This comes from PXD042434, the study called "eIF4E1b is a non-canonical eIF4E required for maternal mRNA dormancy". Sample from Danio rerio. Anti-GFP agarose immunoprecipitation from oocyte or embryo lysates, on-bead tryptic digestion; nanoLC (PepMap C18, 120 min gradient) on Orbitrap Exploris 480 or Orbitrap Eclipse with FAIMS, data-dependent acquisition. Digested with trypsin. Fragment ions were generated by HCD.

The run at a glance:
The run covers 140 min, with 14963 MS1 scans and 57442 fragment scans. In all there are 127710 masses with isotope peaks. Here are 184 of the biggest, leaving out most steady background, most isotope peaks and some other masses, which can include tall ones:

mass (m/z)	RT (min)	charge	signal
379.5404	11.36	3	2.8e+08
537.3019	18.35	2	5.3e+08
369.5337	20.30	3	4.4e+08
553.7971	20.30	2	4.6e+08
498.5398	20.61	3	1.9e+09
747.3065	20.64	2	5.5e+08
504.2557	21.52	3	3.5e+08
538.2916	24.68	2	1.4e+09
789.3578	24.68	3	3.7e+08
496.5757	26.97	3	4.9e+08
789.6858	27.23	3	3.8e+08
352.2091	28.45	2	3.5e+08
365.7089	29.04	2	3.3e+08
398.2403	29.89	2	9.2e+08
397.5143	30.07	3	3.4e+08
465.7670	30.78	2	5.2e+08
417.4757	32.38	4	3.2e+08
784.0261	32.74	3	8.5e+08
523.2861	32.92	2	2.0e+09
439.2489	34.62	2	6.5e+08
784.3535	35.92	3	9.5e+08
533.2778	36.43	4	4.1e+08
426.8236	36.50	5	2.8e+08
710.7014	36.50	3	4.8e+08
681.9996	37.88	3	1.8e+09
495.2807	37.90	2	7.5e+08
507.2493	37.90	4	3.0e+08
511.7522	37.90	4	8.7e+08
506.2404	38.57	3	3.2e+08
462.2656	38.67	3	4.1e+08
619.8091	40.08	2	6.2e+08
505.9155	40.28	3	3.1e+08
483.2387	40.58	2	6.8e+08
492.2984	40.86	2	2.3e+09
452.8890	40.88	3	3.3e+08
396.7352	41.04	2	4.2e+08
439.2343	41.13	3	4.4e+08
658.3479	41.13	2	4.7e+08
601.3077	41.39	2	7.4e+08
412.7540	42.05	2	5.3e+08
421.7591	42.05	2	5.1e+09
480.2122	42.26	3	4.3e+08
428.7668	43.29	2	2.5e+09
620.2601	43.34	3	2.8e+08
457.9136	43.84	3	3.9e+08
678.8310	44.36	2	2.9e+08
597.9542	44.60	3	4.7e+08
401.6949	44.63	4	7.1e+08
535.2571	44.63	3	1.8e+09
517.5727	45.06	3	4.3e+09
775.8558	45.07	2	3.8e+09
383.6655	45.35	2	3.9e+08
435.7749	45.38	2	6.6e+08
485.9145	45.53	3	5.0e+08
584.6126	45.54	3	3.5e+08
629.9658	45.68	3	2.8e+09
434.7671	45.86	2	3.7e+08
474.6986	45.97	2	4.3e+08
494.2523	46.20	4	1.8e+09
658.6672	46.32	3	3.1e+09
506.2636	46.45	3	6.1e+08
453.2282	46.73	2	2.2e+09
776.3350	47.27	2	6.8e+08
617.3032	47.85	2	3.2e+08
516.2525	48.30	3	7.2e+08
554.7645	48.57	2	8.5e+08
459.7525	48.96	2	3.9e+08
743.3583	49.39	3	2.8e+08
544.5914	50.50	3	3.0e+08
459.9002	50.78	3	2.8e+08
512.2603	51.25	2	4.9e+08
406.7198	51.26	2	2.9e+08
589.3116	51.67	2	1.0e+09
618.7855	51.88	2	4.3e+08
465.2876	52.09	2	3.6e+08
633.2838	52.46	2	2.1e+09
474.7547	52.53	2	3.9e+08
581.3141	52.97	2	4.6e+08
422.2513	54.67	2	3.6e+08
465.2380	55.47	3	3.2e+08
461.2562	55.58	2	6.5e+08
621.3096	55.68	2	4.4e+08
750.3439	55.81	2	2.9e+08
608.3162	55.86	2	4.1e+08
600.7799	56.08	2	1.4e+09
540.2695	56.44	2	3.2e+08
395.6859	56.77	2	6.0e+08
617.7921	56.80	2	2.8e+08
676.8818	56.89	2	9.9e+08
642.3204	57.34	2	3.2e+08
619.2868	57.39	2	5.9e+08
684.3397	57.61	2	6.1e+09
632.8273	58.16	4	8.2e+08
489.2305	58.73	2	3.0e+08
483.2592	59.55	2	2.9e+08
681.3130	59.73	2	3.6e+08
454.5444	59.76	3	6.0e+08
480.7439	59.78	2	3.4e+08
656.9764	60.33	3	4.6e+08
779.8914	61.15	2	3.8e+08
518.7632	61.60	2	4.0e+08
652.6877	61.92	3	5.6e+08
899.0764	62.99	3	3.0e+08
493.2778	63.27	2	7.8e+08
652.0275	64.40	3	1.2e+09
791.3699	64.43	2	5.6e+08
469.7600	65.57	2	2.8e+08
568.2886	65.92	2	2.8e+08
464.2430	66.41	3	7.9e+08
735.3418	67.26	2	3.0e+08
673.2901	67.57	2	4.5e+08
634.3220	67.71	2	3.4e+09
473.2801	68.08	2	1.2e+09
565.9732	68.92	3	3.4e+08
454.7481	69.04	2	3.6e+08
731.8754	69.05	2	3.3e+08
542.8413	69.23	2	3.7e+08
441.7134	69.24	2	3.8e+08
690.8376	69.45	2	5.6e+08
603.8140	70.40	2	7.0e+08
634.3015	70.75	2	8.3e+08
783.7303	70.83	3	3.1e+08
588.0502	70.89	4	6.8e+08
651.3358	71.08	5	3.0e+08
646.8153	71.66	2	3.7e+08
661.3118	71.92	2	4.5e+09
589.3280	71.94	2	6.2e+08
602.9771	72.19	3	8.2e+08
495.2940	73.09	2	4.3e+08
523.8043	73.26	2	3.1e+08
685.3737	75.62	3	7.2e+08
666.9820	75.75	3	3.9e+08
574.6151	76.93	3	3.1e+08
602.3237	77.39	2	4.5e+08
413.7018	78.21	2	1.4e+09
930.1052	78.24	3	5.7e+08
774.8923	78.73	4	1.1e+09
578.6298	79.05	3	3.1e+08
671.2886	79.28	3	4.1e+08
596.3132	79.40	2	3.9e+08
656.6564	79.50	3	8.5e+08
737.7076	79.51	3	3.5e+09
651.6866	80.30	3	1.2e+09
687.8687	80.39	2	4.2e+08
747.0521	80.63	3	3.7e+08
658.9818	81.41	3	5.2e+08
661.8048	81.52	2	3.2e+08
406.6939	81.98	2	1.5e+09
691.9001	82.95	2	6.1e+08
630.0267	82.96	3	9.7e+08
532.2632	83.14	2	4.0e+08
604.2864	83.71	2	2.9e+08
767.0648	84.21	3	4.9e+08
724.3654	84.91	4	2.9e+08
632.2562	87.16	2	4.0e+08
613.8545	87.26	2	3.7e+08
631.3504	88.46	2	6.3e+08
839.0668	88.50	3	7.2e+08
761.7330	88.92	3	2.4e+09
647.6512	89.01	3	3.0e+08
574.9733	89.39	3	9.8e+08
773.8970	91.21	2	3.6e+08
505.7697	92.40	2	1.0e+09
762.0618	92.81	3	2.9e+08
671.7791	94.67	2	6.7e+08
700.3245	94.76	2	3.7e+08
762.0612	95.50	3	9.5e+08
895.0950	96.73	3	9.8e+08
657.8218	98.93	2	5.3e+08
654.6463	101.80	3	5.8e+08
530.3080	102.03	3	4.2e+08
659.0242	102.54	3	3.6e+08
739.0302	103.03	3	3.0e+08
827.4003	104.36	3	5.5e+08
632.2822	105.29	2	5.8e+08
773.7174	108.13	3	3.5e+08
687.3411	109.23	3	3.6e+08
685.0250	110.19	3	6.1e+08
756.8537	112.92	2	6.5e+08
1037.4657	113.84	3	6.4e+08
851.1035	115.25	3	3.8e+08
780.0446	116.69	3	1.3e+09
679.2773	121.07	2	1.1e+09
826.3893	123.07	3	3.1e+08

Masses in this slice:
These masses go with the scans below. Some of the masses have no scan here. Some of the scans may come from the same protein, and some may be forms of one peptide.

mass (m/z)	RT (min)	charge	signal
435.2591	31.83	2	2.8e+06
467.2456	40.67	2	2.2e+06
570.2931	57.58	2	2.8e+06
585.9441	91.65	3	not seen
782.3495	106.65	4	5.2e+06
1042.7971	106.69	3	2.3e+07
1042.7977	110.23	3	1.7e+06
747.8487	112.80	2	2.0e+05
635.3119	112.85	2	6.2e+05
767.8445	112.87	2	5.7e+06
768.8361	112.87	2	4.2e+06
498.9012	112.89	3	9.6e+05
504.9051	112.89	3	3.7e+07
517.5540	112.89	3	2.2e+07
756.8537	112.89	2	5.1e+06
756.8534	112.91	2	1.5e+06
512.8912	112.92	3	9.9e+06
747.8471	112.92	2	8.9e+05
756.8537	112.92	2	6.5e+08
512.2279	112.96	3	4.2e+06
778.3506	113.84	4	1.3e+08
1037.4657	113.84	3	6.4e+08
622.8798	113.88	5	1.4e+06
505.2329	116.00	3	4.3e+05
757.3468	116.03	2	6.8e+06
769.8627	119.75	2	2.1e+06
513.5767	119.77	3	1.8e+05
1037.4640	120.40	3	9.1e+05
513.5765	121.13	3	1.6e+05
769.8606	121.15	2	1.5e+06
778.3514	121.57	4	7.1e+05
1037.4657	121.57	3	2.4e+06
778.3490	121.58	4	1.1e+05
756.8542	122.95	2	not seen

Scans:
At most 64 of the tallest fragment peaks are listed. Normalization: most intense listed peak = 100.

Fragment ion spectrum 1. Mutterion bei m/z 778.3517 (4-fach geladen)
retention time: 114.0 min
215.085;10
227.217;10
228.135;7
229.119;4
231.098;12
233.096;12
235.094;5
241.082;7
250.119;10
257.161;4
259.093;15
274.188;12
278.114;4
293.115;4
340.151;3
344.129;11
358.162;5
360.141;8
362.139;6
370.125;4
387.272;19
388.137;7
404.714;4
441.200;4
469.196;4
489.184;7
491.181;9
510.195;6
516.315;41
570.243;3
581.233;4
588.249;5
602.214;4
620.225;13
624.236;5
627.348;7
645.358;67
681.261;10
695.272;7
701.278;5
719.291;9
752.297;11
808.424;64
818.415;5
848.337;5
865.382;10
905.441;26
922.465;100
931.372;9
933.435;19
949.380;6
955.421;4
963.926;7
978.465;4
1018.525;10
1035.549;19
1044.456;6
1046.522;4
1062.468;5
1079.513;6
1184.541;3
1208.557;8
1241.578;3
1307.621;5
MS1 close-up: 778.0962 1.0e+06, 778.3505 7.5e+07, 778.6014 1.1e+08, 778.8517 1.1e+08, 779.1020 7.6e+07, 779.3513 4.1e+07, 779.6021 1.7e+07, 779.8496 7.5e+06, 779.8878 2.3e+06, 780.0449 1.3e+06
Hits:
- MTEEEVETLLAGHEDANGC[+45.9877]INYEELVR [strong]
From: Uncharacterized protein isoform X4 (hm:zehn1575, A0A8M6Z3P2)
Fragment matches: [(274.19, "y2"), (387.27, "y3"), (516.32, "y4"), (645.36, "y5"), (808.42, "y6"), (404.71, "y6^2"), (922.47, "y7"), (1035.55, "y8"), (1184.54, "y9"), (1241.58, "y10"), (233.10, "b2"), (362.14, "b3"), (491.18, "b4"), (620.23, "b5"), (719.29, "b6"), (848.34, "b7"), (949.38, "b8"), (1062.47, "b9"), (963.93, "b18^2"), (257.16, "y2-NH3"), (627.35, "y5-H2O"), (905.44, "y7-NH3"), (1018.53, "y8-NH3"), (215.09, "b2-H2O"), (344.13, "b3-H2O"), (602.21, "b5-H2O"), (701.28, "b6-H2O"), (931.37, "b8-H2O"), (1044.46, "b9-H2O"), (955.42, "b18-NH3^2"), (228.14, "internal-IN"), (229.12, "internal-EV"), (231.10, "internal-TE"), (241.08, "internal-EE-H2O"), (250.12, "internal-NY-CO"), (259.09, "internal-EE"), (278.11, "internal-NY"), (293.12, "internal-YE"), (340.15, "internal-EEV-H2O"), (358.16, "internal-EEV"), (360.14, "internal-TEE"), (370.13, "internal-EEE-H2O"), (388.14, "internal-EEE"), (489.18, "internal-TEEE")]

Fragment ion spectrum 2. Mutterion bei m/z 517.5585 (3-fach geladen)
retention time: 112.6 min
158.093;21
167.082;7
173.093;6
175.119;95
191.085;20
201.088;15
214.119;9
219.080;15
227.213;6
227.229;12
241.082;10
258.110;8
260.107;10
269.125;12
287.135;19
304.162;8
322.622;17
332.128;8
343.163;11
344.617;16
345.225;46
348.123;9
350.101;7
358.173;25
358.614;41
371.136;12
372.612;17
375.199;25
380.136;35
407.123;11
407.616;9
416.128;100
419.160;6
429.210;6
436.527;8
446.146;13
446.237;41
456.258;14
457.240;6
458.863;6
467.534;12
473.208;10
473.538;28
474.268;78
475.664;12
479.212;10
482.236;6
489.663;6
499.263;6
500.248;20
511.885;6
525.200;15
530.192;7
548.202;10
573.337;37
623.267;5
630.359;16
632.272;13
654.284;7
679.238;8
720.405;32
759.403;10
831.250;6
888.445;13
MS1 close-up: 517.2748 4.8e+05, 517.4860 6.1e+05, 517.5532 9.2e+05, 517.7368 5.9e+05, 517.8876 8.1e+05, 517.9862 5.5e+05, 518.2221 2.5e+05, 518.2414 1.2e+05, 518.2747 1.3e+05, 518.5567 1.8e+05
Hits:
- DQGTFEDFVEGLR plus a potassium ion in place of a proton (+37.956 Da), site not determined [strong]
From: Uncharacterized protein isoform X4 (hm:zehn1575, A0A8M6Z3P2)
Fragment matches: [(175.12, "y1"), (345.23, "y3"), (474.27, "y4"), (573.34, "y5"), (720.41, "y6"), (654.28, "y11^2"), (436.53, "y11^3"), (479.21, "y12^3"), (831.25, "b7"), (158.09, "y1-NH3"), (456.26, "y4-H2O"), (457.24, "y4-NH3"), (511.89, "precursor-NH3^3"), (269.13, "internal-QGT-H2O"), (287.14, "internal-QGT")]

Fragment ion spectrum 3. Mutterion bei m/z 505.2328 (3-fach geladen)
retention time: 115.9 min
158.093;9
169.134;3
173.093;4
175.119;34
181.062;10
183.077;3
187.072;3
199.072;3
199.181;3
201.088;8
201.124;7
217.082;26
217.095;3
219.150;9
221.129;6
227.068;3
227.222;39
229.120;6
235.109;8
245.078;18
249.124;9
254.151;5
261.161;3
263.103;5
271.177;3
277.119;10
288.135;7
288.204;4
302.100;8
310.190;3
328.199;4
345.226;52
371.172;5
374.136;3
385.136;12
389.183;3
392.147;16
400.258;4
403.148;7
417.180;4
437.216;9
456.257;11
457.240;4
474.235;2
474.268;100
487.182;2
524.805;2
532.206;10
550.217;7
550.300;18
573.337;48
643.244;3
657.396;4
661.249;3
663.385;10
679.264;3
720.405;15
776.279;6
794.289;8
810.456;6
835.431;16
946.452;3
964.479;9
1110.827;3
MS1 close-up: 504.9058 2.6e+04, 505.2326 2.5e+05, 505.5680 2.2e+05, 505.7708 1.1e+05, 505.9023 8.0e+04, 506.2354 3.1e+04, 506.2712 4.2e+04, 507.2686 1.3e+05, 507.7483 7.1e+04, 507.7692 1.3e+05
Against scan 2, this peptide measures about 36.98 Da lighter. Shared peaks include scan 2's y1, y3, y4, y5 and y6. Moved by the same mass: scan 2's b7 to 794.29.
Hits:
- DQ(deam)GTFEDFVEGLR [very strong]
From: Uncharacterized protein isoform X4 (hm:zehn1575, A0A8M6Z3P2)
Fragment matches: [(175.12, "y1"), (288.20, "y2"), (345.23, "y3"), (474.27, "y4"), (573.34, "y5"), (720.41, "y6"), (835.43, "y7"), (964.48, "y8"), (245.08, "b2"), (302.10, "b3"), (403.15, "b4"), (550.22, "b5"), (679.26, "b6"), (794.29, "b7"), (158.09, "y1-NH3"), (271.18, "y2-NH3"), (328.20, "y3-NH3"), (456.26, "y4-H2O"), (457.24, "y4-NH3"), (227.07, "b2-H2O"), (385.14, "b4-H2O"), (532.21, "b5-H2O"), (661.25, "b6-H2O"), (776.28, "b7-H2O"), (217.08, "a2"), (187.07, "internal-Q(deam)G"), (201.12, "internal-VE-CO"), (221.13, "internal-TF-CO"), (229.12, "internal-VE"), (235.11, "internal-DF-CO"), (249.12, "internal-TF"), (263.10, "internal-DF"), (277.12, "internal-FE"), (374.14, "internal-FED-H2O"), (392.15, "internal-FED")]

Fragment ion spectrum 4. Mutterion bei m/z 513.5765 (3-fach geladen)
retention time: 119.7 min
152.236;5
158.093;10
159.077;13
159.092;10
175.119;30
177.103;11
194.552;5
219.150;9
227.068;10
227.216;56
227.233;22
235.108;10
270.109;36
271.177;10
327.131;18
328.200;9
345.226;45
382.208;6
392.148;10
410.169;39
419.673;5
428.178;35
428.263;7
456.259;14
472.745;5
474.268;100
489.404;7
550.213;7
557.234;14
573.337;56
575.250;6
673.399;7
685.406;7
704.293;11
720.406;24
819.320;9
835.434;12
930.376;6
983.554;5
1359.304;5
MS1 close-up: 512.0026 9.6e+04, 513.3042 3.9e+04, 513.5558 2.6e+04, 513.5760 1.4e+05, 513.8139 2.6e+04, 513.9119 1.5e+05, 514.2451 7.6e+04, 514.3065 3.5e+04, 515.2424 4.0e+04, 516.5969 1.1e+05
Compared with scan 2, the neutral mass is about 11.95 Da lighter. The peaks in common include that scan's y1, y3, y4, y5 and y6. Shifted by that mass: that scan's b7 to 819.32.
Hits:
- (+26)-DQGTFEDFVEGLR [strong]
From: Uncharacterized protein isoform X4 (hm:zehn1575, A0A8M6Z3P2)
Fragment matches: [(175.12, "y1"), (345.23, "y3"), (474.27, "y4"), (573.34, "y5"), (720.41, "y6"), (835.43, "y7"), (270.11, "b2"), (327.13, "b3"), (428.18, "b4"), (575.25, "b5"), (704.29, "b6"), (819.32, "b7"), (158.09, "y1-NH3"), (271.18, "y2-NH3"), (328.20, "y3-NH3"), (456.26, "y4-H2O"), (410.17, "b4-H2O"), (557.23, "b5-H2O"), (159.08, "internal-GT"), (392.15, "internal-FED")]

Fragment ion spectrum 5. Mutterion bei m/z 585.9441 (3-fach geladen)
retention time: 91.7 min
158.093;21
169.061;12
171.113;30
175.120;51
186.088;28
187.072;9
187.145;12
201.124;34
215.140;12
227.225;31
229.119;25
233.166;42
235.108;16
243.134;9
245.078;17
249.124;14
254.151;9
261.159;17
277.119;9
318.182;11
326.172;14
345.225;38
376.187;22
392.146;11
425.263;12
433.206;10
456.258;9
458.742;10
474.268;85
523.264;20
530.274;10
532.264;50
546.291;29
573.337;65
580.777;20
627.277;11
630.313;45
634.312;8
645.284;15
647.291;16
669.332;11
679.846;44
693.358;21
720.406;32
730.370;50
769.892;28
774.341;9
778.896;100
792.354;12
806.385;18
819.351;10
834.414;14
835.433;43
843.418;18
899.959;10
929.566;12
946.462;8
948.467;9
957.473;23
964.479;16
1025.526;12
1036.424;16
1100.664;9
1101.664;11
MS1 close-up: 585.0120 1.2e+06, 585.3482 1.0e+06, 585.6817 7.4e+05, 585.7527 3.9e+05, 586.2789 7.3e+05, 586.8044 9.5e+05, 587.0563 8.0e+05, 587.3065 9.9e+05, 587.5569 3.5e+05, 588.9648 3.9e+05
Compared with scan 3, this peptide measures about 242.13 Da heavier. The peaks in common include scan 3's y1, y3, y4, y5, y6, y7 and y8. Shifted by that mass: that scan's b4 to 645.28 (b6 here), b5 to 792.35 (b7 here), b7 to 1036.42 (b9 here).
Hits:
- N(deam)KDQGTFEDFVEGLR [moderate]
- NKDQ(deam)GTFEDFVEGLR [very weak]
From: Uncharacterized protein isoform X4 (hm:zehn1575, A0A8M6Z3P2)
Fragment matches (first sequence): [(175.12, "y1"), (345.23, "y3"), (474.27, "y4"), (573.34, "y5"), (720.41, "y6"), (835.43, "y7"), (964.48, "y8"), (645.28, "b6"), (792.35, "b7"), (1036.42, "b9"), (158.09, "y1-NH3"), (456.26, "y4-H2O"), (946.46, "y8-H2O"), (235.11, "b4-H2O^2"), (627.28, "b6-H2O"), (774.34, "b7-H2O"), (376.19, "internal-FVE"), (392.15, "internal-FED"), (433.21, "internal-FVEG")]

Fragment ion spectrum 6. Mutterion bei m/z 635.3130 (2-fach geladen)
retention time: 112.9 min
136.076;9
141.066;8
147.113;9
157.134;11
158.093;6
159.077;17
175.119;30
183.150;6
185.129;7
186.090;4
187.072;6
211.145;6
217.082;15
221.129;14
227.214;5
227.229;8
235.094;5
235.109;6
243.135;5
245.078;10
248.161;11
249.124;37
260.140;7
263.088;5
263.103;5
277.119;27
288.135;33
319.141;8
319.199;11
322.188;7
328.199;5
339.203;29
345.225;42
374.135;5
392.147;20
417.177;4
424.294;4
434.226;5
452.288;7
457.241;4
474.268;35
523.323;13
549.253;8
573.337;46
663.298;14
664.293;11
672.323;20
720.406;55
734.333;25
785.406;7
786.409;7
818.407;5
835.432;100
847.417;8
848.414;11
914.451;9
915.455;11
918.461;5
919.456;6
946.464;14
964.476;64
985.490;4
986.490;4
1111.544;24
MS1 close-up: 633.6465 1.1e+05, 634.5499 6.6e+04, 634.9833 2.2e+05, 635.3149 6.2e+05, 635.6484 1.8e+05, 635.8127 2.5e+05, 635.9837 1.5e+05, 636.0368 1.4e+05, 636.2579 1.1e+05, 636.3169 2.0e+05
Relative to scan 3, the neutral mass is about 244.07 Da lighter. Recurring here: that scan's y1, y3, y4, y5, y6, y7 and y8. Moved by the same mass: scan 3's b4 to 159.08 (b2 here).
Hits:
- GTFEDFVEGLR [very strong]
From: Uncharacterized protein isoform X4 (hm:zehn1575, A0A8M6Z3P2)
Fragment matches: [(175.12, "y1"), (345.23, "y3"), (474.27, "y4"), (573.34, "y5"), (720.41, "y6"), (835.43, "y7"), (964.48, "y8"), (1111.54, "y9"), (159.08, "b2"), (158.09, "y1-NH3"), (328.20, "y3-NH3"), (457.24, "y4-NH3"), (818.41, "y7-NH3"), (946.46, "y8-H2O"), (141.07, "b2-H2O"), (288.14, "b3-H2O"), (417.18, "b4-H2O"), (187.07, "internal-EG"), (217.08, "internal-ED-CO"), (221.13, "internal-TF-CO"), (235.11, "internal-DF-CO"), (245.08, "internal-ED"), (249.12, "internal-TF"), (263.10, "internal-DF"), (277.12, "internal-FE"), (374.14, "internal-FED-H2O"), (392.15, "internal-FED")]

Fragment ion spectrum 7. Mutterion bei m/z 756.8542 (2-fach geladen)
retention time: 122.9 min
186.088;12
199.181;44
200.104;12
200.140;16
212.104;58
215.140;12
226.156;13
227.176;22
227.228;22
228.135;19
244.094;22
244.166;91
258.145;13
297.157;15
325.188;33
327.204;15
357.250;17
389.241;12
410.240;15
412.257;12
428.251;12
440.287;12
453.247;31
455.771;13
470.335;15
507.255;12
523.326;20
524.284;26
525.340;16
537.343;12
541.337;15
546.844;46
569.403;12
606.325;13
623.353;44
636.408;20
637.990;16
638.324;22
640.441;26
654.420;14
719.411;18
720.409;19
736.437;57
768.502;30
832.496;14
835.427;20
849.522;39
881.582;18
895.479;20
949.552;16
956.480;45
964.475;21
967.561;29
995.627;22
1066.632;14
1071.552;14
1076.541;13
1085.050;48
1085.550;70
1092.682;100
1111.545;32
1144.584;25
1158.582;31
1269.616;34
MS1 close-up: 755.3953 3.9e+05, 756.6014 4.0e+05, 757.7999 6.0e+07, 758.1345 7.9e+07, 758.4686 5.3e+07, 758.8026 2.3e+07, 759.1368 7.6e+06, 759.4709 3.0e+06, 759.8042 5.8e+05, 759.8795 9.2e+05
Against scan 3, the neutral mass is about 0.98 Da lighter. Recurring here: that scan's y6, y7 and y8. Moved by the same mass: scan 3's b2 to 244.09.
Hits:
- DQGTFEDFVEGLR [strong]
From: Uncharacterized protein isoform X4 (hm:zehn1575, A0A8M6Z3P2)
Fragment matches: [(720.41, "y6"), (835.43, "y7"), (964.48, "y8"), (1111.55, "y9"), (1269.62, "y11"), (244.09, "b2")]
Further peaks fit a co-eluting peptide: LLGGVTIAQGGVLPNIQAVLLPK (3+, m/z 757.80): b2 227.18, y2 244.17, y3 357.25, b5 440.29, y4 470.34, b6 541.34, y5 569.40, y6 640.44, b7 654.42, y7 768.50, y8 881.58, b11 967.56, y9 995.63, b12 1066.63, y10 1092.68

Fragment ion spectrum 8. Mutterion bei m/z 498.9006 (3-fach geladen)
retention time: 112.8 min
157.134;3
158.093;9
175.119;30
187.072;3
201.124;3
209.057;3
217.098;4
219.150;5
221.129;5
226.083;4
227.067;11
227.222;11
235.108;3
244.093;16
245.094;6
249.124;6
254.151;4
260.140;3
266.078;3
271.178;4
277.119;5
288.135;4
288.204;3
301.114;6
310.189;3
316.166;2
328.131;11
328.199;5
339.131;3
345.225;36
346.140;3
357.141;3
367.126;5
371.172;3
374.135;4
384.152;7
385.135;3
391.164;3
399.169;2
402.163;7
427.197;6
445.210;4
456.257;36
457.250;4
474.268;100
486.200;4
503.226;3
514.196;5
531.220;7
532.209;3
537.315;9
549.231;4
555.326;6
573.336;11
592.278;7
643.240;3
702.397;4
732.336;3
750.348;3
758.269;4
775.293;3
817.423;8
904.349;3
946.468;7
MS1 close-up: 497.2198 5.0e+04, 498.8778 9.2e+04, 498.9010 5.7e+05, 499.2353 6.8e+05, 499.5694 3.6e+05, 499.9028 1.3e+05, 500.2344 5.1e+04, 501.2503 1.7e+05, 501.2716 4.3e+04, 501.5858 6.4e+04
Hits: no confident match

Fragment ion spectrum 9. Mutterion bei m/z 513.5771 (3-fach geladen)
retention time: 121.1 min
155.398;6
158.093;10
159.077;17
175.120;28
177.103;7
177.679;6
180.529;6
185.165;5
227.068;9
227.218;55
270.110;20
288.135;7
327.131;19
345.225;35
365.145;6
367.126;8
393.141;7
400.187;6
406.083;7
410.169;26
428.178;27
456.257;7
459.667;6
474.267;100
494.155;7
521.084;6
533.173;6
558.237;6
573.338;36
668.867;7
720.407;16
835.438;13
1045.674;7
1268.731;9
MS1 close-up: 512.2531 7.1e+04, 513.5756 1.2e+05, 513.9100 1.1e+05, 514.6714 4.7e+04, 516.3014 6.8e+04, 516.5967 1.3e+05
Same precursor as scan 4. Shared peaks include that scan's b3, b4, y1, y3, y4, y5, y6 and y7.
Hits:
- (+26)-DQGTFEDFVEGLR [strong]
From: Uncharacterized protein isoform X4 (hm:zehn1575, A0A8M6Z3P2)
Fragment matches: [(175.12, "y1"), (345.23, "y3"), (474.27, "y4"), (573.34, "y5"), (720.41, "y6"), (835.44, "y7"), (270.11, "b2"), (327.13, "b3"), (428.18, "b4"), (158.09, "y1-NH3"), (456.26, "y4-H2O"), (410.17, "b4-H2O"), (400.19, "a4"), (159.08, "internal-GT")]

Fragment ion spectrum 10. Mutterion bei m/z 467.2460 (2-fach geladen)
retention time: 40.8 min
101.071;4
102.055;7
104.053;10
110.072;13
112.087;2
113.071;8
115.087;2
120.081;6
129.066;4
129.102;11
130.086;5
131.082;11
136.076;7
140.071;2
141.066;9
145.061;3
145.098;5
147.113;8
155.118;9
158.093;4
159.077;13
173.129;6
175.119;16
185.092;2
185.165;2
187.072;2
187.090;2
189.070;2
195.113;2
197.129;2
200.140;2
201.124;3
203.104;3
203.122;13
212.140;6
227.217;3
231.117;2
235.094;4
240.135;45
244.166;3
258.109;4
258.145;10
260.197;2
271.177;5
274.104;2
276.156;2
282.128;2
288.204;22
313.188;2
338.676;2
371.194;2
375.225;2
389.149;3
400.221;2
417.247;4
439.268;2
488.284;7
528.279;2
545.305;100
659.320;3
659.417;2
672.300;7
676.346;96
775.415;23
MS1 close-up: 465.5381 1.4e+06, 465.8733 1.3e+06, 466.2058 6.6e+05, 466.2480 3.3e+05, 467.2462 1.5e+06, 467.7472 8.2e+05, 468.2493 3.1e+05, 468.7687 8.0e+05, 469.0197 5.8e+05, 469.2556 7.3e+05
Hits:
- GTVMGAELR [very strong]
From: Uncharacterized protein isoform X4 (hm:zehn1575, A0A8M6Z3P2)
Fragment matches: [(175.12, "y1"), (288.20, "y2"), (417.25, "y3"), (488.28, "y4"), (545.31, "y5"), (676.35, "y6"), (338.68, "y6^2"), (775.42, "y7"), (159.08, "b2"), (258.15, "b3"), (158.09, "y1-NH3"), (271.18, "y2-NH3"), (400.22, "y3-NH3"), (528.28, "y5-NH3"), (659.32, "y6-NH3"), (141.07, "b2-H2O"), (240.14, "b3-H2O"), (131.08, "a2"), (101.07, "internal-GA-CO"), (129.07, "internal-GA"), (173.13, "internal-TV-CO"), (189.07, "internal-MG"), (201.12, "internal-TV"), (203.12, "internal-VM-CO"), (231.12, "internal-VM"), (258.11, "internal-GAE"), (371.19, "internal-GAEL"), (389.15, "internal-MGAE"), (102.06, "E immonium"), (104.05, "M immonium"), (112.09, "R-NH3 immonium")]

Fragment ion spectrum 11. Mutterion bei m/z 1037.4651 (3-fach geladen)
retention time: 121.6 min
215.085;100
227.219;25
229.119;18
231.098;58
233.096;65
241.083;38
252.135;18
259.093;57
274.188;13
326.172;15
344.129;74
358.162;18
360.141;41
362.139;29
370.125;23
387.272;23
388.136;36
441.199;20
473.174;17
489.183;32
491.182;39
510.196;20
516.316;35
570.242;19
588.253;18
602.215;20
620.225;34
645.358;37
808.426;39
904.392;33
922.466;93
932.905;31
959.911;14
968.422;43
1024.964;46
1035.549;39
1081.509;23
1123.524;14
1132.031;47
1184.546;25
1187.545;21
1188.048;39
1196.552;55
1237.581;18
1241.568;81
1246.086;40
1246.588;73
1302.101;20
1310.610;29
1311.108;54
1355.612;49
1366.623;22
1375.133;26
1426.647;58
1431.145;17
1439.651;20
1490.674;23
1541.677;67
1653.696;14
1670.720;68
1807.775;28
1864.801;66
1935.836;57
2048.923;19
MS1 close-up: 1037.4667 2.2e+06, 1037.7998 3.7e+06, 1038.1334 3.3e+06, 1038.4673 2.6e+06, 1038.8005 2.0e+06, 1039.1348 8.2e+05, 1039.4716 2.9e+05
The same neutral mass as scan 1, in a different charge state, but 8 min later. Shared peaks include that scan's y3, y4, y5, y6, y7, y8, y9 and y10.
Hits:
- MTEEEVETLLAGHEDANGC[+45.9877]INYEELVR [strong]
From: Uncharacterized protein isoform X4 (hm:zehn1575, A0A8M6Z3P2)
Fragment matches: [(274.19, "y2"), (387.27, "y3"), (516.32, "y4"), (645.36, "y5"), (808.43, "y6"), (922.47, "y7"), (1035.55, "y8"), (1184.55, "y9"), (1241.57, "y10"), (1355.61, "y11"), (1426.65, "y12"), (1541.68, "y13"), (1670.72, "y14"), (1807.78, "y15"), (904.39, "y15^2"), (1864.80, "y16"), (932.91, "y16^2"), (1935.84, "y17"), (968.42, "y17^2"), (2048.92, "y18"), (1024.96, "y18^2"), (1081.51, "y19^2"), (1132.03, "y20^2"), (1196.55, "y21^2"), (1246.09, "y22^2"), (1310.61, "y23^2"), (1375.13, "y24^2"), (1439.65, "y25^2"), (233.10, "b2"), (362.14, "b3"), (491.18, "b4"), (620.23, "b5"), (1246.59, "b11"), (1653.70, "y14-NH3"), (959.91, "y17-NH3^2"), (1123.52, "y20-NH3^2"), (1187.55, "y21-H2O^2"), (1188.05, "y21-NH3^2"), (1237.58, "y22-NH3^2"), (1302.10, "y23-NH3^2"), (1366.62, "y24-NH3^2"), (1431.15, "y25-NH3^2"), (215.09, "b2-H2O"), (344.13, "b3-H2O"), (473.17, "b4-H2O"), (602.22, "b5-H2O"), (229.12, "internal-EV"), (231.10, "internal-TE"), (241.08, "internal-EE-H2O"), (259.09, "internal-EE"), (358.16, "internal-EEV"), (360.14, "internal-TEE"), (370.13, "internal-EEE-H2O"), (388.14, "internal-EEE"), (489.18, "internal-TEEE"), (1311.11, "y23^2+i")]

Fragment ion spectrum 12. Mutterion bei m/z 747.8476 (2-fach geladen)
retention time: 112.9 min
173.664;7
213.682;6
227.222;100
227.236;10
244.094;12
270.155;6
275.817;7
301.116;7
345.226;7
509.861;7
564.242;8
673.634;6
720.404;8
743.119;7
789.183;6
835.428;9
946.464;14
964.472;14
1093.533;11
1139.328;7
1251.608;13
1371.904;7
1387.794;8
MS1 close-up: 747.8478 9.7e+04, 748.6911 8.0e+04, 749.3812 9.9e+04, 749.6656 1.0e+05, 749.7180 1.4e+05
Against scan 7, this peptide measures about 18.01 Da lighter. The peaks in common include that scan's b2, y6 and y7. Shifted by that mass: that scan's y8 to 946.46, y9 to 1093.53, y11 to 1251.61.
Hits:
- DQGTFE(-h2o)DFVEGLR [weak]
- DQGT(-h2o)FEDFVEGLR [very weak]
From: Uncharacterized protein isoform X4 (hm:zehn1575, A0A8M6Z3P2), if the peptide is right
Fragment matches (first sequence): [(345.23, "y3"), (720.40, "y6"), (835.43, "y7"), (946.46, "y8"), (1093.53, "y9"), (1251.61, "y11"), (244.09, "b2"), (301.12, "b3")]

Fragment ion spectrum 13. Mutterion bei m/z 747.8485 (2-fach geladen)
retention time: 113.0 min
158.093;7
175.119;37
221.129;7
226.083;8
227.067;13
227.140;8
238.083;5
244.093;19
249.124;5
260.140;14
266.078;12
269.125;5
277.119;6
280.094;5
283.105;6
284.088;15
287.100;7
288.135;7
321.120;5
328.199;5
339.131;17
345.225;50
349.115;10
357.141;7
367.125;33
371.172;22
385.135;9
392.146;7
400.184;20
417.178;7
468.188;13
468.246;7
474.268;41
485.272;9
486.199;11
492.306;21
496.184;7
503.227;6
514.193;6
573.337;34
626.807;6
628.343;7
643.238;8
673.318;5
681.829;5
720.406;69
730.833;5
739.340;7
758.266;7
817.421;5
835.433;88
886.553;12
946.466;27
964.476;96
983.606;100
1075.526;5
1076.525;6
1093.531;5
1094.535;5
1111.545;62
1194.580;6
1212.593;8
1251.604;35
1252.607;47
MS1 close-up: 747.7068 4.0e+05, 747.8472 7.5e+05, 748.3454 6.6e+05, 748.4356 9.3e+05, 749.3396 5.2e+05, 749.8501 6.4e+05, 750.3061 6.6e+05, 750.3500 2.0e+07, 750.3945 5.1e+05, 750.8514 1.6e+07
Relative to scan 7, this peptide measures about 18.01 Da lighter. Shared peaks include that scan's b2, y6, y7, y8 and y9. Moved by the same mass: that scan's y11 to 1251.60.
Hits:
- DQGT(-h2o)FEDFVEGLR [weak]
- QDGT(-h2o)FEDFVEGLR [very weak]
From: Uncharacterized protein isoform X4 (hm:zehn1575, A0A8M6Z3P2), if the peptide is right
Fragment matches (first sequence): [(175.12, "y1"), (345.23, "y3"), (474.27, "y4"), (573.34, "y5"), (720.41, "y6"), (835.43, "y7"), (964.48, "y8"), (1111.55, "y9"), (1194.58, "y10"), (1251.60, "y11"), (244.09, "b2"), (158.09, "y1-NH3"), (328.20, "y3-NH3"), (817.42, "y7-H2O"), (946.47, "y8-H2O"), (1093.53, "y9-H2O"), (226.08, "b2-H2O"), (227.07, "b2-NH3"), (283.11, "b3-H2O"), (284.09, "b3-NH3"), (367.13, "b4-NH3"), (514.19, "b5-NH3"), (643.24, "b6-NH3"), (758.27, "b7-NH3"), (739.34, "precursor-NH3^2"), (249.12, "internal-FE-CO"), (269.13, "internal-QGT(-h2o)"), (277.12, "internal-FE"), (288.14, "internal-GT(-h2o)F"), (392.15, "internal-FED"), (417.18, "internal-GT(-h2o)FE"), (1094.54, "y9-H2O+i"), (1252.61, "y11+i")]

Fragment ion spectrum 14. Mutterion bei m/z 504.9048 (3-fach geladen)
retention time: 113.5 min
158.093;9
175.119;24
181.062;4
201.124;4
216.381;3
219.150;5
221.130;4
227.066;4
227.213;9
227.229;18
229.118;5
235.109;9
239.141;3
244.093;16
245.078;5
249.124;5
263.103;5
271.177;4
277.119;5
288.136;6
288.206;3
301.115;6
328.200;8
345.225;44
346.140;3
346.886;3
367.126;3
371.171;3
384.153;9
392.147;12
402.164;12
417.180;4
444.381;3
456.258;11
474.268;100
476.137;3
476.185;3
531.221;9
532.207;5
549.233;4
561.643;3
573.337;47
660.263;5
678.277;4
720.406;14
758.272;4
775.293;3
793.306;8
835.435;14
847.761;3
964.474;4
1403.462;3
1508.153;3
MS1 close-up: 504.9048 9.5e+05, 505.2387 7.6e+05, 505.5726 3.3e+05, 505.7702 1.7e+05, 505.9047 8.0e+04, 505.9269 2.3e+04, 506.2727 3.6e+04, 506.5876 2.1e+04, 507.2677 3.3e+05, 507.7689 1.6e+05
Same neutral mass as scan 7, at another charge, but 9 min earlier. Recurring here: that scan's b2, y6, y7 and y8.
Hits:
- DQGTFEDFVEGLR [very strong]
From: Uncharacterized protein isoform X4 (hm:zehn1575, A0A8M6Z3P2)
Fragment matches: [(175.12, "y1"), (288.21, "y2"), (345.23, "y3"), (474.27, "y4"), (573.34, "y5"), (720.41, "y6"), (835.44, "y7"), (964.47, "y8"), (244.09, "b2"), (301.12, "b3"), (402.16, "b4"), (549.23, "b5"), (678.28, "b6"), (793.31, "b7"), (158.09, "y1-NH3"), (271.18, "y2-NH3"), (328.20, "y3-NH3"), (456.26, "y4-H2O"), (227.07, "b2-NH3"), (384.15, "b4-H2O"), (531.22, "b5-H2O"), (532.21, "b5-NH3"), (660.26, "b6-H2O"), (775.29, "b7-H2O"), (201.12, "internal-VE-CO"), (221.13, "internal-TF-CO"), (229.12, "internal-VE"), (235.11, "internal-DF-CO"), (245.08, "internal-ED"), (249.12, "internal-TF"), (263.10, "internal-DF"), (277.12, "internal-FE"), (392.15, "internal-FED")]

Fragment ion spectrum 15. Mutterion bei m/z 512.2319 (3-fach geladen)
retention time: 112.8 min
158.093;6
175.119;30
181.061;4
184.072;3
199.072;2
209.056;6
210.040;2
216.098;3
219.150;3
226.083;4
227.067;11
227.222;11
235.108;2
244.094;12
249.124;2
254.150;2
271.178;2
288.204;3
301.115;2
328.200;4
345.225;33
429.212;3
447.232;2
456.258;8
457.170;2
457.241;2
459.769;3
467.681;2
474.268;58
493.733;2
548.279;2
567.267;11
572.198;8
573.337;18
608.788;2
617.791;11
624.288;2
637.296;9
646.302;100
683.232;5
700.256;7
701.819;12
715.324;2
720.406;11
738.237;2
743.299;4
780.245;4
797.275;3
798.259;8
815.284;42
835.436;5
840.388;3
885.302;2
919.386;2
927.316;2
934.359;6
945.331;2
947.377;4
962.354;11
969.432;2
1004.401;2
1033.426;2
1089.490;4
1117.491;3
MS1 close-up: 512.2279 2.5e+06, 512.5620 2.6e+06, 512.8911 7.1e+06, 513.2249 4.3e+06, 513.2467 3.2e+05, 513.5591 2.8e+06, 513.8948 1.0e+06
Relative to scan 7, this peptide measures about 21.98 Da heavier. Recurring here: scan 7's b2, y6 and y7.
Hits:
- DQGTFEDFVEGLR and a sodium ion in place of a proton (+21.982 Da), position not fixed by the fragments [strong]
From: Uncharacterized protein isoform X4 (hm:zehn1575, A0A8M6Z3P2)
Fragment matches: [(175.12, "y1"), (288.20, "y2"), (345.23, "y3"), (474.27, "y4"), (573.34, "y5"), (720.41, "y6"), (835.44, "y7"), (493.73, "y8^2"), (567.27, "y9^2"), (617.79, "y10^2"), (646.30, "y11^2"), (244.09, "b2"), (301.12, "b3"), (700.26, "b6"), (815.28, "b7"), (962.35, "b8"), (158.09, "y1-NH3"), (271.18, "y2-NH3"), (328.20, "y3-NH3"), (456.26, "y4-H2O"), (457.24, "y4-NH3"), (969.43, "y8-NH3"), (608.79, "y10-H2O^2"), (637.30, "y11-H2O^2"), (701.82, "y12-NH3^2"), (226.08, "b2-H2O"), (227.07, "b2-NH3"), (683.23, "b6-NH3"), (797.28, "b7-H2O"), (798.26, "b7-NH3"), (945.33, "b8-NH3"), (216.10, "a2"), (934.36, "a8"), (249.12, "internal-TF"), (457.17, "internal-GTFE(na)")]

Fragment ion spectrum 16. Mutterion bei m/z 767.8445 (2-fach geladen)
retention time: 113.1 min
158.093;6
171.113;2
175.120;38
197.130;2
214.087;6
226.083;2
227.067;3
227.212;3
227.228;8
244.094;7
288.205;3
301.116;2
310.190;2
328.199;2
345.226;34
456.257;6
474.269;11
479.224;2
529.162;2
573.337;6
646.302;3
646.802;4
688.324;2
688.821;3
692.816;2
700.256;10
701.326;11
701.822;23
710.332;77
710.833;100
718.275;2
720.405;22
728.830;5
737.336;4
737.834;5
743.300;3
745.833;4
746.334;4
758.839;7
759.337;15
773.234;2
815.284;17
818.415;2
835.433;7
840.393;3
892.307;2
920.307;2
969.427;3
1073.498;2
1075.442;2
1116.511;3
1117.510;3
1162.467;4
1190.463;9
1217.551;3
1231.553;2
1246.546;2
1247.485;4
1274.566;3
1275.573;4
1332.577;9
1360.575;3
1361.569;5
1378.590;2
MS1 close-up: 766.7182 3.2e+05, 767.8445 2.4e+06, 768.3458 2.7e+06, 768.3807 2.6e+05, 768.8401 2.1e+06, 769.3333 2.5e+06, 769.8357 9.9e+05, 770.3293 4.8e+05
Hits: none found

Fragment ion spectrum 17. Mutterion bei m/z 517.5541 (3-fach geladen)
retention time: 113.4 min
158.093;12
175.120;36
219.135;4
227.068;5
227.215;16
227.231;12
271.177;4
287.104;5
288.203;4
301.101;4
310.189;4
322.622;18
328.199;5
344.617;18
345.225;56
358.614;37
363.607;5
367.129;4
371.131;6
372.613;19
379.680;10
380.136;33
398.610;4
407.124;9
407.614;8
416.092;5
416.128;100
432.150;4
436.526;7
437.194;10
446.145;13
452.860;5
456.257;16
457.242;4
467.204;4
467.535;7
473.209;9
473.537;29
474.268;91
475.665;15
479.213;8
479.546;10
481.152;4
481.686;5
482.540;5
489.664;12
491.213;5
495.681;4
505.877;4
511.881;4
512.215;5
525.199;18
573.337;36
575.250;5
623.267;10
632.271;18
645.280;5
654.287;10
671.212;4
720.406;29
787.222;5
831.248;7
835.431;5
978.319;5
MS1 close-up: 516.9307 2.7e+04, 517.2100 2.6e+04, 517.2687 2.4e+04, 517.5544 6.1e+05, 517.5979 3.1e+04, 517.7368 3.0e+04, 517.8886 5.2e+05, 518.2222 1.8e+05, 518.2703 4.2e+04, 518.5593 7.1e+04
Compared with scan 14, this peptide measures about 37.95 Da heavier. Shared peaks include scan 14's y1, y2, y3, y4, y5, y6 and y7. Shifted by that mass: that scan's b7 to 831.25.
Hits:
- DQGTFEDFVEGLR + a calcium ion in place of two protons (+37.947 Da) (site open) [strong]
From: Uncharacterized protein isoform X4 (hm:zehn1575, A0A8M6Z3P2)
Fragment matches: [(175.12, "y1"), (288.20, "y2"), (345.23, "y3"), (474.27, "y4"), (573.34, "y5"), (720.41, "y6"), (835.43, "y7"), (575.25, "y9^2"), (654.29, "y11^2"), (436.53, "y11^3"), (479.21, "y12^3"), (831.25, "b7"), (978.32, "b8"), (158.09, "y1-NH3"), (271.18, "y2-NH3"), (328.20, "y3-NH3"), (456.26, "y4-H2O"), (457.24, "y4-NH3"), (645.28, "y11-H2O^2"), (227.07, "b2-NH3"), (511.88, "precursor-NH3^3"), (491.21, "internal-DFVE"), (479.55, "y12^3+i"), (512.22, "precursor-NH3^3+i")]

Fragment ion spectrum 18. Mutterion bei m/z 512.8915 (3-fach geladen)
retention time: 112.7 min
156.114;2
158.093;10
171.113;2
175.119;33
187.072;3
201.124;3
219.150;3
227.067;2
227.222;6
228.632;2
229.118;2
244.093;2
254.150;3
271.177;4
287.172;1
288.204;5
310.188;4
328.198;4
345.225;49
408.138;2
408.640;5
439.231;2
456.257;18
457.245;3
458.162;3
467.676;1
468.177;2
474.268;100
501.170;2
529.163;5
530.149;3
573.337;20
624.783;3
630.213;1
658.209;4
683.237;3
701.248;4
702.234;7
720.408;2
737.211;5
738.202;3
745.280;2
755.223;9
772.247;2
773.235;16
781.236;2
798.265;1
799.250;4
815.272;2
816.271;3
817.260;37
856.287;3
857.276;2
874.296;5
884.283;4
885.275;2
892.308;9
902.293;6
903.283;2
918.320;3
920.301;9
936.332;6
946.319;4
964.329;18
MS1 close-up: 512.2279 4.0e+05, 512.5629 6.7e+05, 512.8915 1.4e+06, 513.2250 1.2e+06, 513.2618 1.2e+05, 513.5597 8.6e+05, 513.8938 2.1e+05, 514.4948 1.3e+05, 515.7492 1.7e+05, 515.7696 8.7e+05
Against scan 14, the neutral mass is about 23.96 Da heavier. Recurring here: scan 14's b2, y1, y2, y3, y4, y5 and y6. Moved by the same mass: that scan's b6 to 702.23, b7 to 817.26.
Hits:
- DQGTFEDFVEGLR with an aluminium ion in place of three protons (+23.958 Da); the site is not settled [strong]
From: Uncharacterized protein isoform X4 (hm:zehn1575, A0A8M6Z3P2)
Fragment matches: [(175.12, "y1"), (288.20, "y2"), (345.23, "y3"), (474.27, "y4"), (573.34, "y5"), (287.17, "y5^2"), (720.41, "y6"), (244.09, "b2"), (702.23, "b6"), (817.26, "b7"), (964.33, "b8"), (158.09, "y1-NH3"), (271.18, "y2-NH3"), (328.20, "y3-NH3"), (456.26, "y4-H2O"), (457.25, "y4-NH3"), (228.63, "y4-H2O^2"), (227.07, "b2-NH3"), (799.25, "b7-H2O"), (946.32, "b8-H2O"), (936.33, "a8"), (171.11, "internal-GL"), (187.07, "internal-EG"), (201.12, "internal-VE-CO"), (229.12, "internal-VE")]

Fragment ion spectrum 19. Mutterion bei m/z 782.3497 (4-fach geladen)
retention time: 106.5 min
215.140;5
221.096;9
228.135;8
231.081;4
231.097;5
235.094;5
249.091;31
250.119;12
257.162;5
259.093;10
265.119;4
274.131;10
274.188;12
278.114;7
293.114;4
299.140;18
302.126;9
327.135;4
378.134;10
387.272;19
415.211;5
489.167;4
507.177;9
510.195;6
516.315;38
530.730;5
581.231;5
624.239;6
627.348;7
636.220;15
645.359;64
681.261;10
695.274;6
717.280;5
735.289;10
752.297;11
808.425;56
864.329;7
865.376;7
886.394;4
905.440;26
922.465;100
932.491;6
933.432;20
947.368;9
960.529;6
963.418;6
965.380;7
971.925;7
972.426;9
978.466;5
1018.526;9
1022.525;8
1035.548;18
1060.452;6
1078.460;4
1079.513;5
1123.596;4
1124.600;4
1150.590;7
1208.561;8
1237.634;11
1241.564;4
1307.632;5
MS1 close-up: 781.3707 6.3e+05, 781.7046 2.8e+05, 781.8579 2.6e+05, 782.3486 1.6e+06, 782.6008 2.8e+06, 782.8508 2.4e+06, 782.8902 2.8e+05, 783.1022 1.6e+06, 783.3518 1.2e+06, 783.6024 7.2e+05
Relative to scan 1, the neutral mass is about 15.99 Da heavier. The peaks in common include that scan's y2, y3, y4, y5, y6, y7, y8 and y10. Moved by the same mass: scan 1's b2 to 249.09, b3 to 378.13, b4 to 507.18, b5 to 636.22, b6 to 735.29.
Hits:
- M[+15.9949]TEEEVETLLAGHEDANGC[+45.9877]INYEELVR [strong]
From: Uncharacterized protein isoform X4 (hm:zehn1575, A0A8M6Z3P2)
Fragment matches: [(274.19, "y2"), (387.27, "y3"), (516.32, "y4"), (645.36, "y5"), (808.43, "y6"), (922.47, "y7"), (1035.55, "y8"), (1241.56, "y10"), (249.09, "b2"), (378.13, "b3"), (507.18, "b4"), (636.22, "b5"), (735.29, "b6"), (864.33, "b7"), (965.38, "b8"), (1078.46, "b9"), (886.39, "b16^2"), (971.93, "b18^2"), (257.16, "y2-NH3"), (627.35, "y5-H2O"), (905.44, "y7-NH3"), (1018.53, "y8-NH3"), (231.08, "b2-H2O"), (489.17, "b4-H2O"), (717.28, "b6-H2O"), (947.37, "b8-H2O"), (1060.45, "b9-H2O"), (963.42, "b18-NH3^2"), (221.10, "a2"), (215.14, "internal-TL"), (228.14, "internal-IN"), (231.10, "internal-TE"), (250.12, "internal-NY-CO"), (259.09, "internal-EE"), (265.12, "internal-YE-CO"), (278.11, "internal-NY"), (293.11, "internal-YE"), (972.43, "b18^2+i")]

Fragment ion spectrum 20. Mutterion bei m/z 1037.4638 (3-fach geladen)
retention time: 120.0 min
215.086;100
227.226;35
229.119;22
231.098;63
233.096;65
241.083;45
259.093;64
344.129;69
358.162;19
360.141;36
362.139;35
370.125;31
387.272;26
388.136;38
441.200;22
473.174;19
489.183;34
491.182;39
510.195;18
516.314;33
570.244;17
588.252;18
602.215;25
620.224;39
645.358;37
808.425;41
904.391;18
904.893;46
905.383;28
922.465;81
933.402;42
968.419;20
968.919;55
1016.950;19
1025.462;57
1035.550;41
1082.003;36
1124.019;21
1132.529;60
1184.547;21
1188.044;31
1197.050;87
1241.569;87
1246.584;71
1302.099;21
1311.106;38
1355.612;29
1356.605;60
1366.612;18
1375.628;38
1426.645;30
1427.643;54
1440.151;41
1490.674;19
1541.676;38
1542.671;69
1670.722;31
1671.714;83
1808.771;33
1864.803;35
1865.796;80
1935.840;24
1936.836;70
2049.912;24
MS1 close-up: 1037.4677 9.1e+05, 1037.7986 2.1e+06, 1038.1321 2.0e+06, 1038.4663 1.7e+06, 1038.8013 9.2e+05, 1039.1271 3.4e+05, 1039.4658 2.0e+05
Same precursor as scan 11, but 2 min earlier. The peaks in common include that scan's y11, y12, y13, y14, y15^2, y16, y17 and y17^2.
Hits:
- MTEEEVETLLAGHEDANGC[+45.9877]INYEELVR [strong]
From: Uncharacterized protein isoform X4 (hm:zehn1575, A0A8M6Z3P2)
Fragment matches: [(387.27, "y3"), (516.31, "y4"), (645.36, "y5"), (808.43, "y6"), (922.47, "y7"), (1035.55, "y8"), (1184.55, "y9"), (1241.57, "y10"), (1355.61, "y11"), (1426.65, "y12"), (1541.68, "y13"), (1670.72, "y14"), (904.39, "y15^2"), (1864.80, "y16"), (1935.84, "y17"), (968.42, "y17^2"), (233.10, "b2"), (362.14, "b3"), (491.18, "b4"), (620.22, "b5"), (1246.58, "b11"), (1188.04, "y21-NH3^2"), (1302.10, "y23-NH3^2"), (1366.61, "y24-NH3^2"), (215.09, "b2-H2O"), (344.13, "b3-H2O"), (473.17, "b4-H2O"), (602.22, "b5-H2O"), (229.12, "internal-EV"), (231.10, "internal-TE"), (241.08, "internal-EE-H2O"), (259.09, "internal-EE"), (358.16, "internal-EEV"), (360.14, "internal-TEE"), (370.13, "internal-EEE-H2O"), (388.14, "internal-EEE"), (489.18, "internal-TEEE"), (1542.67, "y13+i")]

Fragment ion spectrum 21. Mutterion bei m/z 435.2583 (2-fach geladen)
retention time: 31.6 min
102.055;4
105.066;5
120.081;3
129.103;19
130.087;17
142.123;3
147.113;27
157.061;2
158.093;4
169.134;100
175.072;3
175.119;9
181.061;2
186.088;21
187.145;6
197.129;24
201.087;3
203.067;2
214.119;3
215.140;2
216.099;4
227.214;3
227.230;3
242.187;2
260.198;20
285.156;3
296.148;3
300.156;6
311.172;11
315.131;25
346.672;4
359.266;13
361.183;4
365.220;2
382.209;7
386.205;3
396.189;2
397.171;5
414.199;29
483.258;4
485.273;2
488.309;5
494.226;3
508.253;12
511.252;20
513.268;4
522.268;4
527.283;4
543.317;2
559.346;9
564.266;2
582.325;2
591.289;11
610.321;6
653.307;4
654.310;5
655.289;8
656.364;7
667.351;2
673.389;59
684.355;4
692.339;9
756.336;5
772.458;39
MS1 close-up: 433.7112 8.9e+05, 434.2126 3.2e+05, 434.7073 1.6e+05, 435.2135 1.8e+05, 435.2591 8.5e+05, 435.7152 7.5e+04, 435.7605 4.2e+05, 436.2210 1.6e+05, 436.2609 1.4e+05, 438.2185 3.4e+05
Hits:
- PVNAEVLK [very strong]
From: Uncharacterized protein isoform X4 (hm:zehn1575, A0A8M6Z3P2)
Fragment matches: [(147.11, "y1"), (260.20, "y2"), (359.27, "y3"), (488.31, "y4"), (559.35, "y5"), (673.39, "y6"), (772.46, "y7"), (197.13, "b2"), (311.17, "b3"), (382.21, "b4"), (511.25, "b5"), (610.32, "b6"), (129.10, "y1-H2O"), (130.09, "y1-NH3"), (242.19, "y2-H2O"), (656.36, "y6-NH3"), (494.23, "b5-NH3"), (169.13, "a2"), (483.26, "a5"), (582.33, "a6"), (158.09, "internal-NA-CO"), (186.09, "internal-NA"), (201.09, "internal-AE"), (214.12, "internal-VN"), (285.16, "internal-VNA"), (300.16, "internal-AEV"), (315.13, "internal-NAE"), (414.20, "internal-VNAE"), (102.06, "E immonium")]

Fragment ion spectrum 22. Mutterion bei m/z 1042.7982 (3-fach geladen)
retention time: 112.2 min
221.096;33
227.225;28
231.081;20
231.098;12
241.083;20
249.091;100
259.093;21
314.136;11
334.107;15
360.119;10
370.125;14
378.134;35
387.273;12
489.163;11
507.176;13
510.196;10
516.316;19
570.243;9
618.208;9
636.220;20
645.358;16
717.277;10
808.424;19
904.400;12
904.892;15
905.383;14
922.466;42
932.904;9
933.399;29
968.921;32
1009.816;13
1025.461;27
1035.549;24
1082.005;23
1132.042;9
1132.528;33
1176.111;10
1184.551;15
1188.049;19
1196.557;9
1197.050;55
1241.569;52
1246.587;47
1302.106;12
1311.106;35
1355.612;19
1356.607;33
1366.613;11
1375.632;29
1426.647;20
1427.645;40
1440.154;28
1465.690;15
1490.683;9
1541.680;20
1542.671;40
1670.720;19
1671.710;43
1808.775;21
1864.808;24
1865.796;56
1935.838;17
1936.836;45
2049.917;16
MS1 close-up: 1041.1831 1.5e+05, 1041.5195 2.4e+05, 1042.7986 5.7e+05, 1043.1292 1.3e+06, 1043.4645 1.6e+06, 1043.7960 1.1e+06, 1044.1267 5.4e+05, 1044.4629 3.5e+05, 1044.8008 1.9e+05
Same neutral mass as scan 19, at another charge, but 6 min later. Shared peaks include scan 19's b5, y3, y4, y5, y6, y7, y8 and y10.
Hits:
- M[+15.9949]TEEEVETLLAGHEDANGC[+45.9877]INYEELVR [strong]
From: Uncharacterized protein isoform X4 (hm:zehn1575, A0A8M6Z3P2)
Fragment matches: [(387.27, "y3"), (516.32, "y4"), (645.36, "y5"), (808.42, "y6"), (922.47, "y7"), (1035.55, "y8"), (1184.55, "y9"), (1241.57, "y10"), (1355.61, "y11"), (1426.65, "y12"), (1541.68, "y13"), (1670.72, "y14"), (904.40, "y15^2"), (1864.81, "y16"), (932.90, "y16^2"), (1935.84, "y17"), (1196.56, "y21^2"), (249.09, "b2"), (378.13, "b3"), (507.18, "b4"), (636.22, "b5"), (1188.05, "y21-NH3^2"), (1302.11, "y23-NH3^2"), (1366.61, "y24-NH3^2"), (231.08, "b2-H2O"), (314.14, "b3-CH4SO"), (489.16, "b4-H2O"), (618.21, "b5-H2O"), (717.28, "b6-H2O"), (221.10, "a2"), (231.10, "internal-TE"), (241.08, "internal-EE-H2O"), (259.09, "internal-EE")]

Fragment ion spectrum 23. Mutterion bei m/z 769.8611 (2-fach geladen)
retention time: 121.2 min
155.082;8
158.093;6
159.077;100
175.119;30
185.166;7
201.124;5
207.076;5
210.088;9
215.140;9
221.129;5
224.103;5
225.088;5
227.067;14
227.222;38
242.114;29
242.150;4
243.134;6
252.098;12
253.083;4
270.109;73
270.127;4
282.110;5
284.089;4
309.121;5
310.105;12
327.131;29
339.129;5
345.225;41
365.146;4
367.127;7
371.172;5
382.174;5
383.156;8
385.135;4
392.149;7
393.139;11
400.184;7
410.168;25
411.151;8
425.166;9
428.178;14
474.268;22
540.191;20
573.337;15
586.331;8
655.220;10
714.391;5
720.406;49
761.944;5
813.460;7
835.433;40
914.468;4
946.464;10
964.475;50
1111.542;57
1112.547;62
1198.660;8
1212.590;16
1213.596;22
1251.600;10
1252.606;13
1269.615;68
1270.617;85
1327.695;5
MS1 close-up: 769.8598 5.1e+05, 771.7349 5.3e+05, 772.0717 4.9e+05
The same neutral mass as scan 4, in a different charge state. Shared peaks include that scan's b3, b4, y1, y3, y4, y5, y6 and y7.
Hits:
- (+26)-DQGTFEDFVEGLR [weak]
From: Uncharacterized protein isoform X4 (hm:zehn1575, A0A8M6Z3P2), if the peptide is right
Fragment matches: [(175.12, "y1"), (345.23, "y3"), (474.27, "y4"), (573.34, "y5"), (720.41, "y6"), (835.43, "y7"), (964.48, "y8"), (1111.54, "y9"), (1212.59, "y10"), (1269.62, "y11"), (270.11, "b2"), (327.13, "b3"), (428.18, "b4"), (158.09, "y1-NH3"), (946.46, "y8-H2O"), (1251.60, "y11-H2O"), (252.10, "b2-H2O"), (253.08, "b2-NH3"), (309.12, "b3-H2O"), (310.11, "b3-NH3"), (410.17, "b4-H2O"), (411.15, "b4-NH3"), (242.11, "a2"), (400.18, "a4"), (159.08, "internal-GT"), (392.15, "internal-FED"), (1112.55, "y9+i"), (1213.60, "y10+i"), (1252.61, "y11-H2O+i"), (1270.62, "y11+i")]

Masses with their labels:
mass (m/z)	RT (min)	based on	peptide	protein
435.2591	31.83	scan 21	PVNAEVLK	Uncharacterized protein isoform X4 (A0A8M6Z3P2)
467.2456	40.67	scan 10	GTVMGAELR	Uncharacterized protein isoform X4 (A0A8M6Z3P2)
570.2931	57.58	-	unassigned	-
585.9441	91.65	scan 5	N(deam)KDQGTFEDFVEGLR (site uncertain)	Uncharacterized protein isoform X4 (A0A8M6Z3P2)
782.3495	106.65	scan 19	M[+15.9949]TEEEVETLLAGHEDANGC[+45.9877]INYEELVR	Uncharacterized protein isoform X4 (A0A8M6Z3P2)
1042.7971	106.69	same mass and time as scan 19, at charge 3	M[+15.9949]TEEEVETLLAGHEDANGC[+45.9877]INYEELVR	Uncharacterized protein isoform X4 (A0A8M6Z3P2)
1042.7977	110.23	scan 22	M[+15.9949]TEEEVETLLAGHEDANGC[+45.9877]INYEELVR	Uncharacterized protein isoform X4 (A0A8M6Z3P2)
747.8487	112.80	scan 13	DQGT(-h2o)FEDFVEGLR (uncertain)	Uncharacterized protein isoform X4 (A0A8M6Z3P2), if the peptide is right
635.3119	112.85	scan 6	GTFEDFVEGLR	Uncharacterized protein isoform X4 (A0A8M6Z3P2)
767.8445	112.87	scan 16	unassigned	-
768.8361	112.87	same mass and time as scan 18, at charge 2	DQGTFEDFVEGLR + an aluminium ion in place of three protons (+23.958 Da) (site open)	Uncharacterized protein isoform X4 (A0A8M6Z3P2)
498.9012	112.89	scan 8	unassigned	-
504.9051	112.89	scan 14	DQGTFEDFVEGLR	Uncharacterized protein isoform X4 (A0A8M6Z3P2)
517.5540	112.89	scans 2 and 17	DQGTFEDFVEGLR and a calcium ion in place of two protons (+37.947 Da), position not fixed by the fragments	Uncharacterized protein isoform X4 (A0A8M6Z3P2)
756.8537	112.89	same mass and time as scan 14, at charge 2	DQGTFEDFVEGLR	Uncharacterized protein isoform X4 (A0A8M6Z3P2)
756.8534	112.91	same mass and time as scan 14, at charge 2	DQGTFEDFVEGLR	Uncharacterized protein isoform X4 (A0A8M6Z3P2)
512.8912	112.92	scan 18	DQGTFEDFVEGLR + an aluminium ion in place of three protons (+23.958 Da) (site open)	Uncharacterized protein isoform X4 (A0A8M6Z3P2)
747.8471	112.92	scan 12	DQGTFE(-h2o)DFVEGLR (uncertain)	Uncharacterized protein isoform X4 (A0A8M6Z3P2), if the peptide is right
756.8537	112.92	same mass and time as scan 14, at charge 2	DQGTFEDFVEGLR	Uncharacterized protein isoform X4 (A0A8M6Z3P2)
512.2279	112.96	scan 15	DQGTFEDFVEGLR with a sodium ion in place of a proton (+21.982 Da); the site is not settled	Uncharacterized protein isoform X4 (A0A8M6Z3P2)
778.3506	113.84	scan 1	MTEEEVETLLAGHEDANGC[+45.9877]INYEELVR	Uncharacterized protein isoform X4 (A0A8M6Z3P2)
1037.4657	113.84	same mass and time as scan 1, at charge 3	MTEEEVETLLAGHEDANGC[+45.9877]INYEELVR	Uncharacterized protein isoform X4 (A0A8M6Z3P2)
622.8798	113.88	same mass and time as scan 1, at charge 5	MTEEEVETLLAGHEDANGC[+45.9877]INYEELVR	Uncharacterized protein isoform X4 (A0A8M6Z3P2)
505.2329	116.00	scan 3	DQ(deam)GTFEDFVEGLR	Uncharacterized protein isoform X4 (A0A8M6Z3P2)
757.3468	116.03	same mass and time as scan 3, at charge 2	DQ(deam)GTFEDFVEGLR	Uncharacterized protein isoform X4 (A0A8M6Z3P2)
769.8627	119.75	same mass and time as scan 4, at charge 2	(+26)-DQGTFEDFVEGLR	Uncharacterized protein isoform X4 (A0A8M6Z3P2)
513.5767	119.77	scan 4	(+26)-DQGTFEDFVEGLR	Uncharacterized protein isoform X4 (A0A8M6Z3P2)
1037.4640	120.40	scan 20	MTEEEVETLLAGHEDANGC[+45.9877]INYEELVR	Uncharacterized protein isoform X4 (A0A8M6Z3P2)
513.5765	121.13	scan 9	(+26)-DQGTFEDFVEGLR	Uncharacterized protein isoform X4 (A0A8M6Z3P2)
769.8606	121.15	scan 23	(+26)-DQGTFEDFVEGLR (uncertain)	Uncharacterized protein isoform X4 (A0A8M6Z3P2), if the peptide is right
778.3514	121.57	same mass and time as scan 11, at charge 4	MTEEEVETLLAGHEDANGC[+45.9877]INYEELVR	Uncharacterized protein isoform X4 (A0A8M6Z3P2)
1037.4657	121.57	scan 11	MTEEEVETLLAGHEDANGC[+45.9877]INYEELVR	Uncharacterized protein isoform X4 (A0A8M6Z3P2)
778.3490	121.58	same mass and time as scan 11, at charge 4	MTEEEVETLLAGHEDANGC[+45.9877]INYEELVR	Uncharacterized protein isoform X4 (A0A8M6Z3P2)
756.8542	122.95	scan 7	DQGTFEDFVEGLR	Uncharacterized protein isoform X4 (A0A8M6Z3P2)

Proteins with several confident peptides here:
- Scans 1, 2, 3, 4, 5, 6, 7, 9, 10, 11, 14, 15, 17, 18, 19, 20, 21 and 22: 6 peptides of Uncharacterized protein isoform X4 (hm:zehn1575, A0A8M6Z3P2). These scans cover residues 101-108, 138-152, 160-168 and 178-204 of its 209 residues. Scans 12, 13 and 23 may belong here too.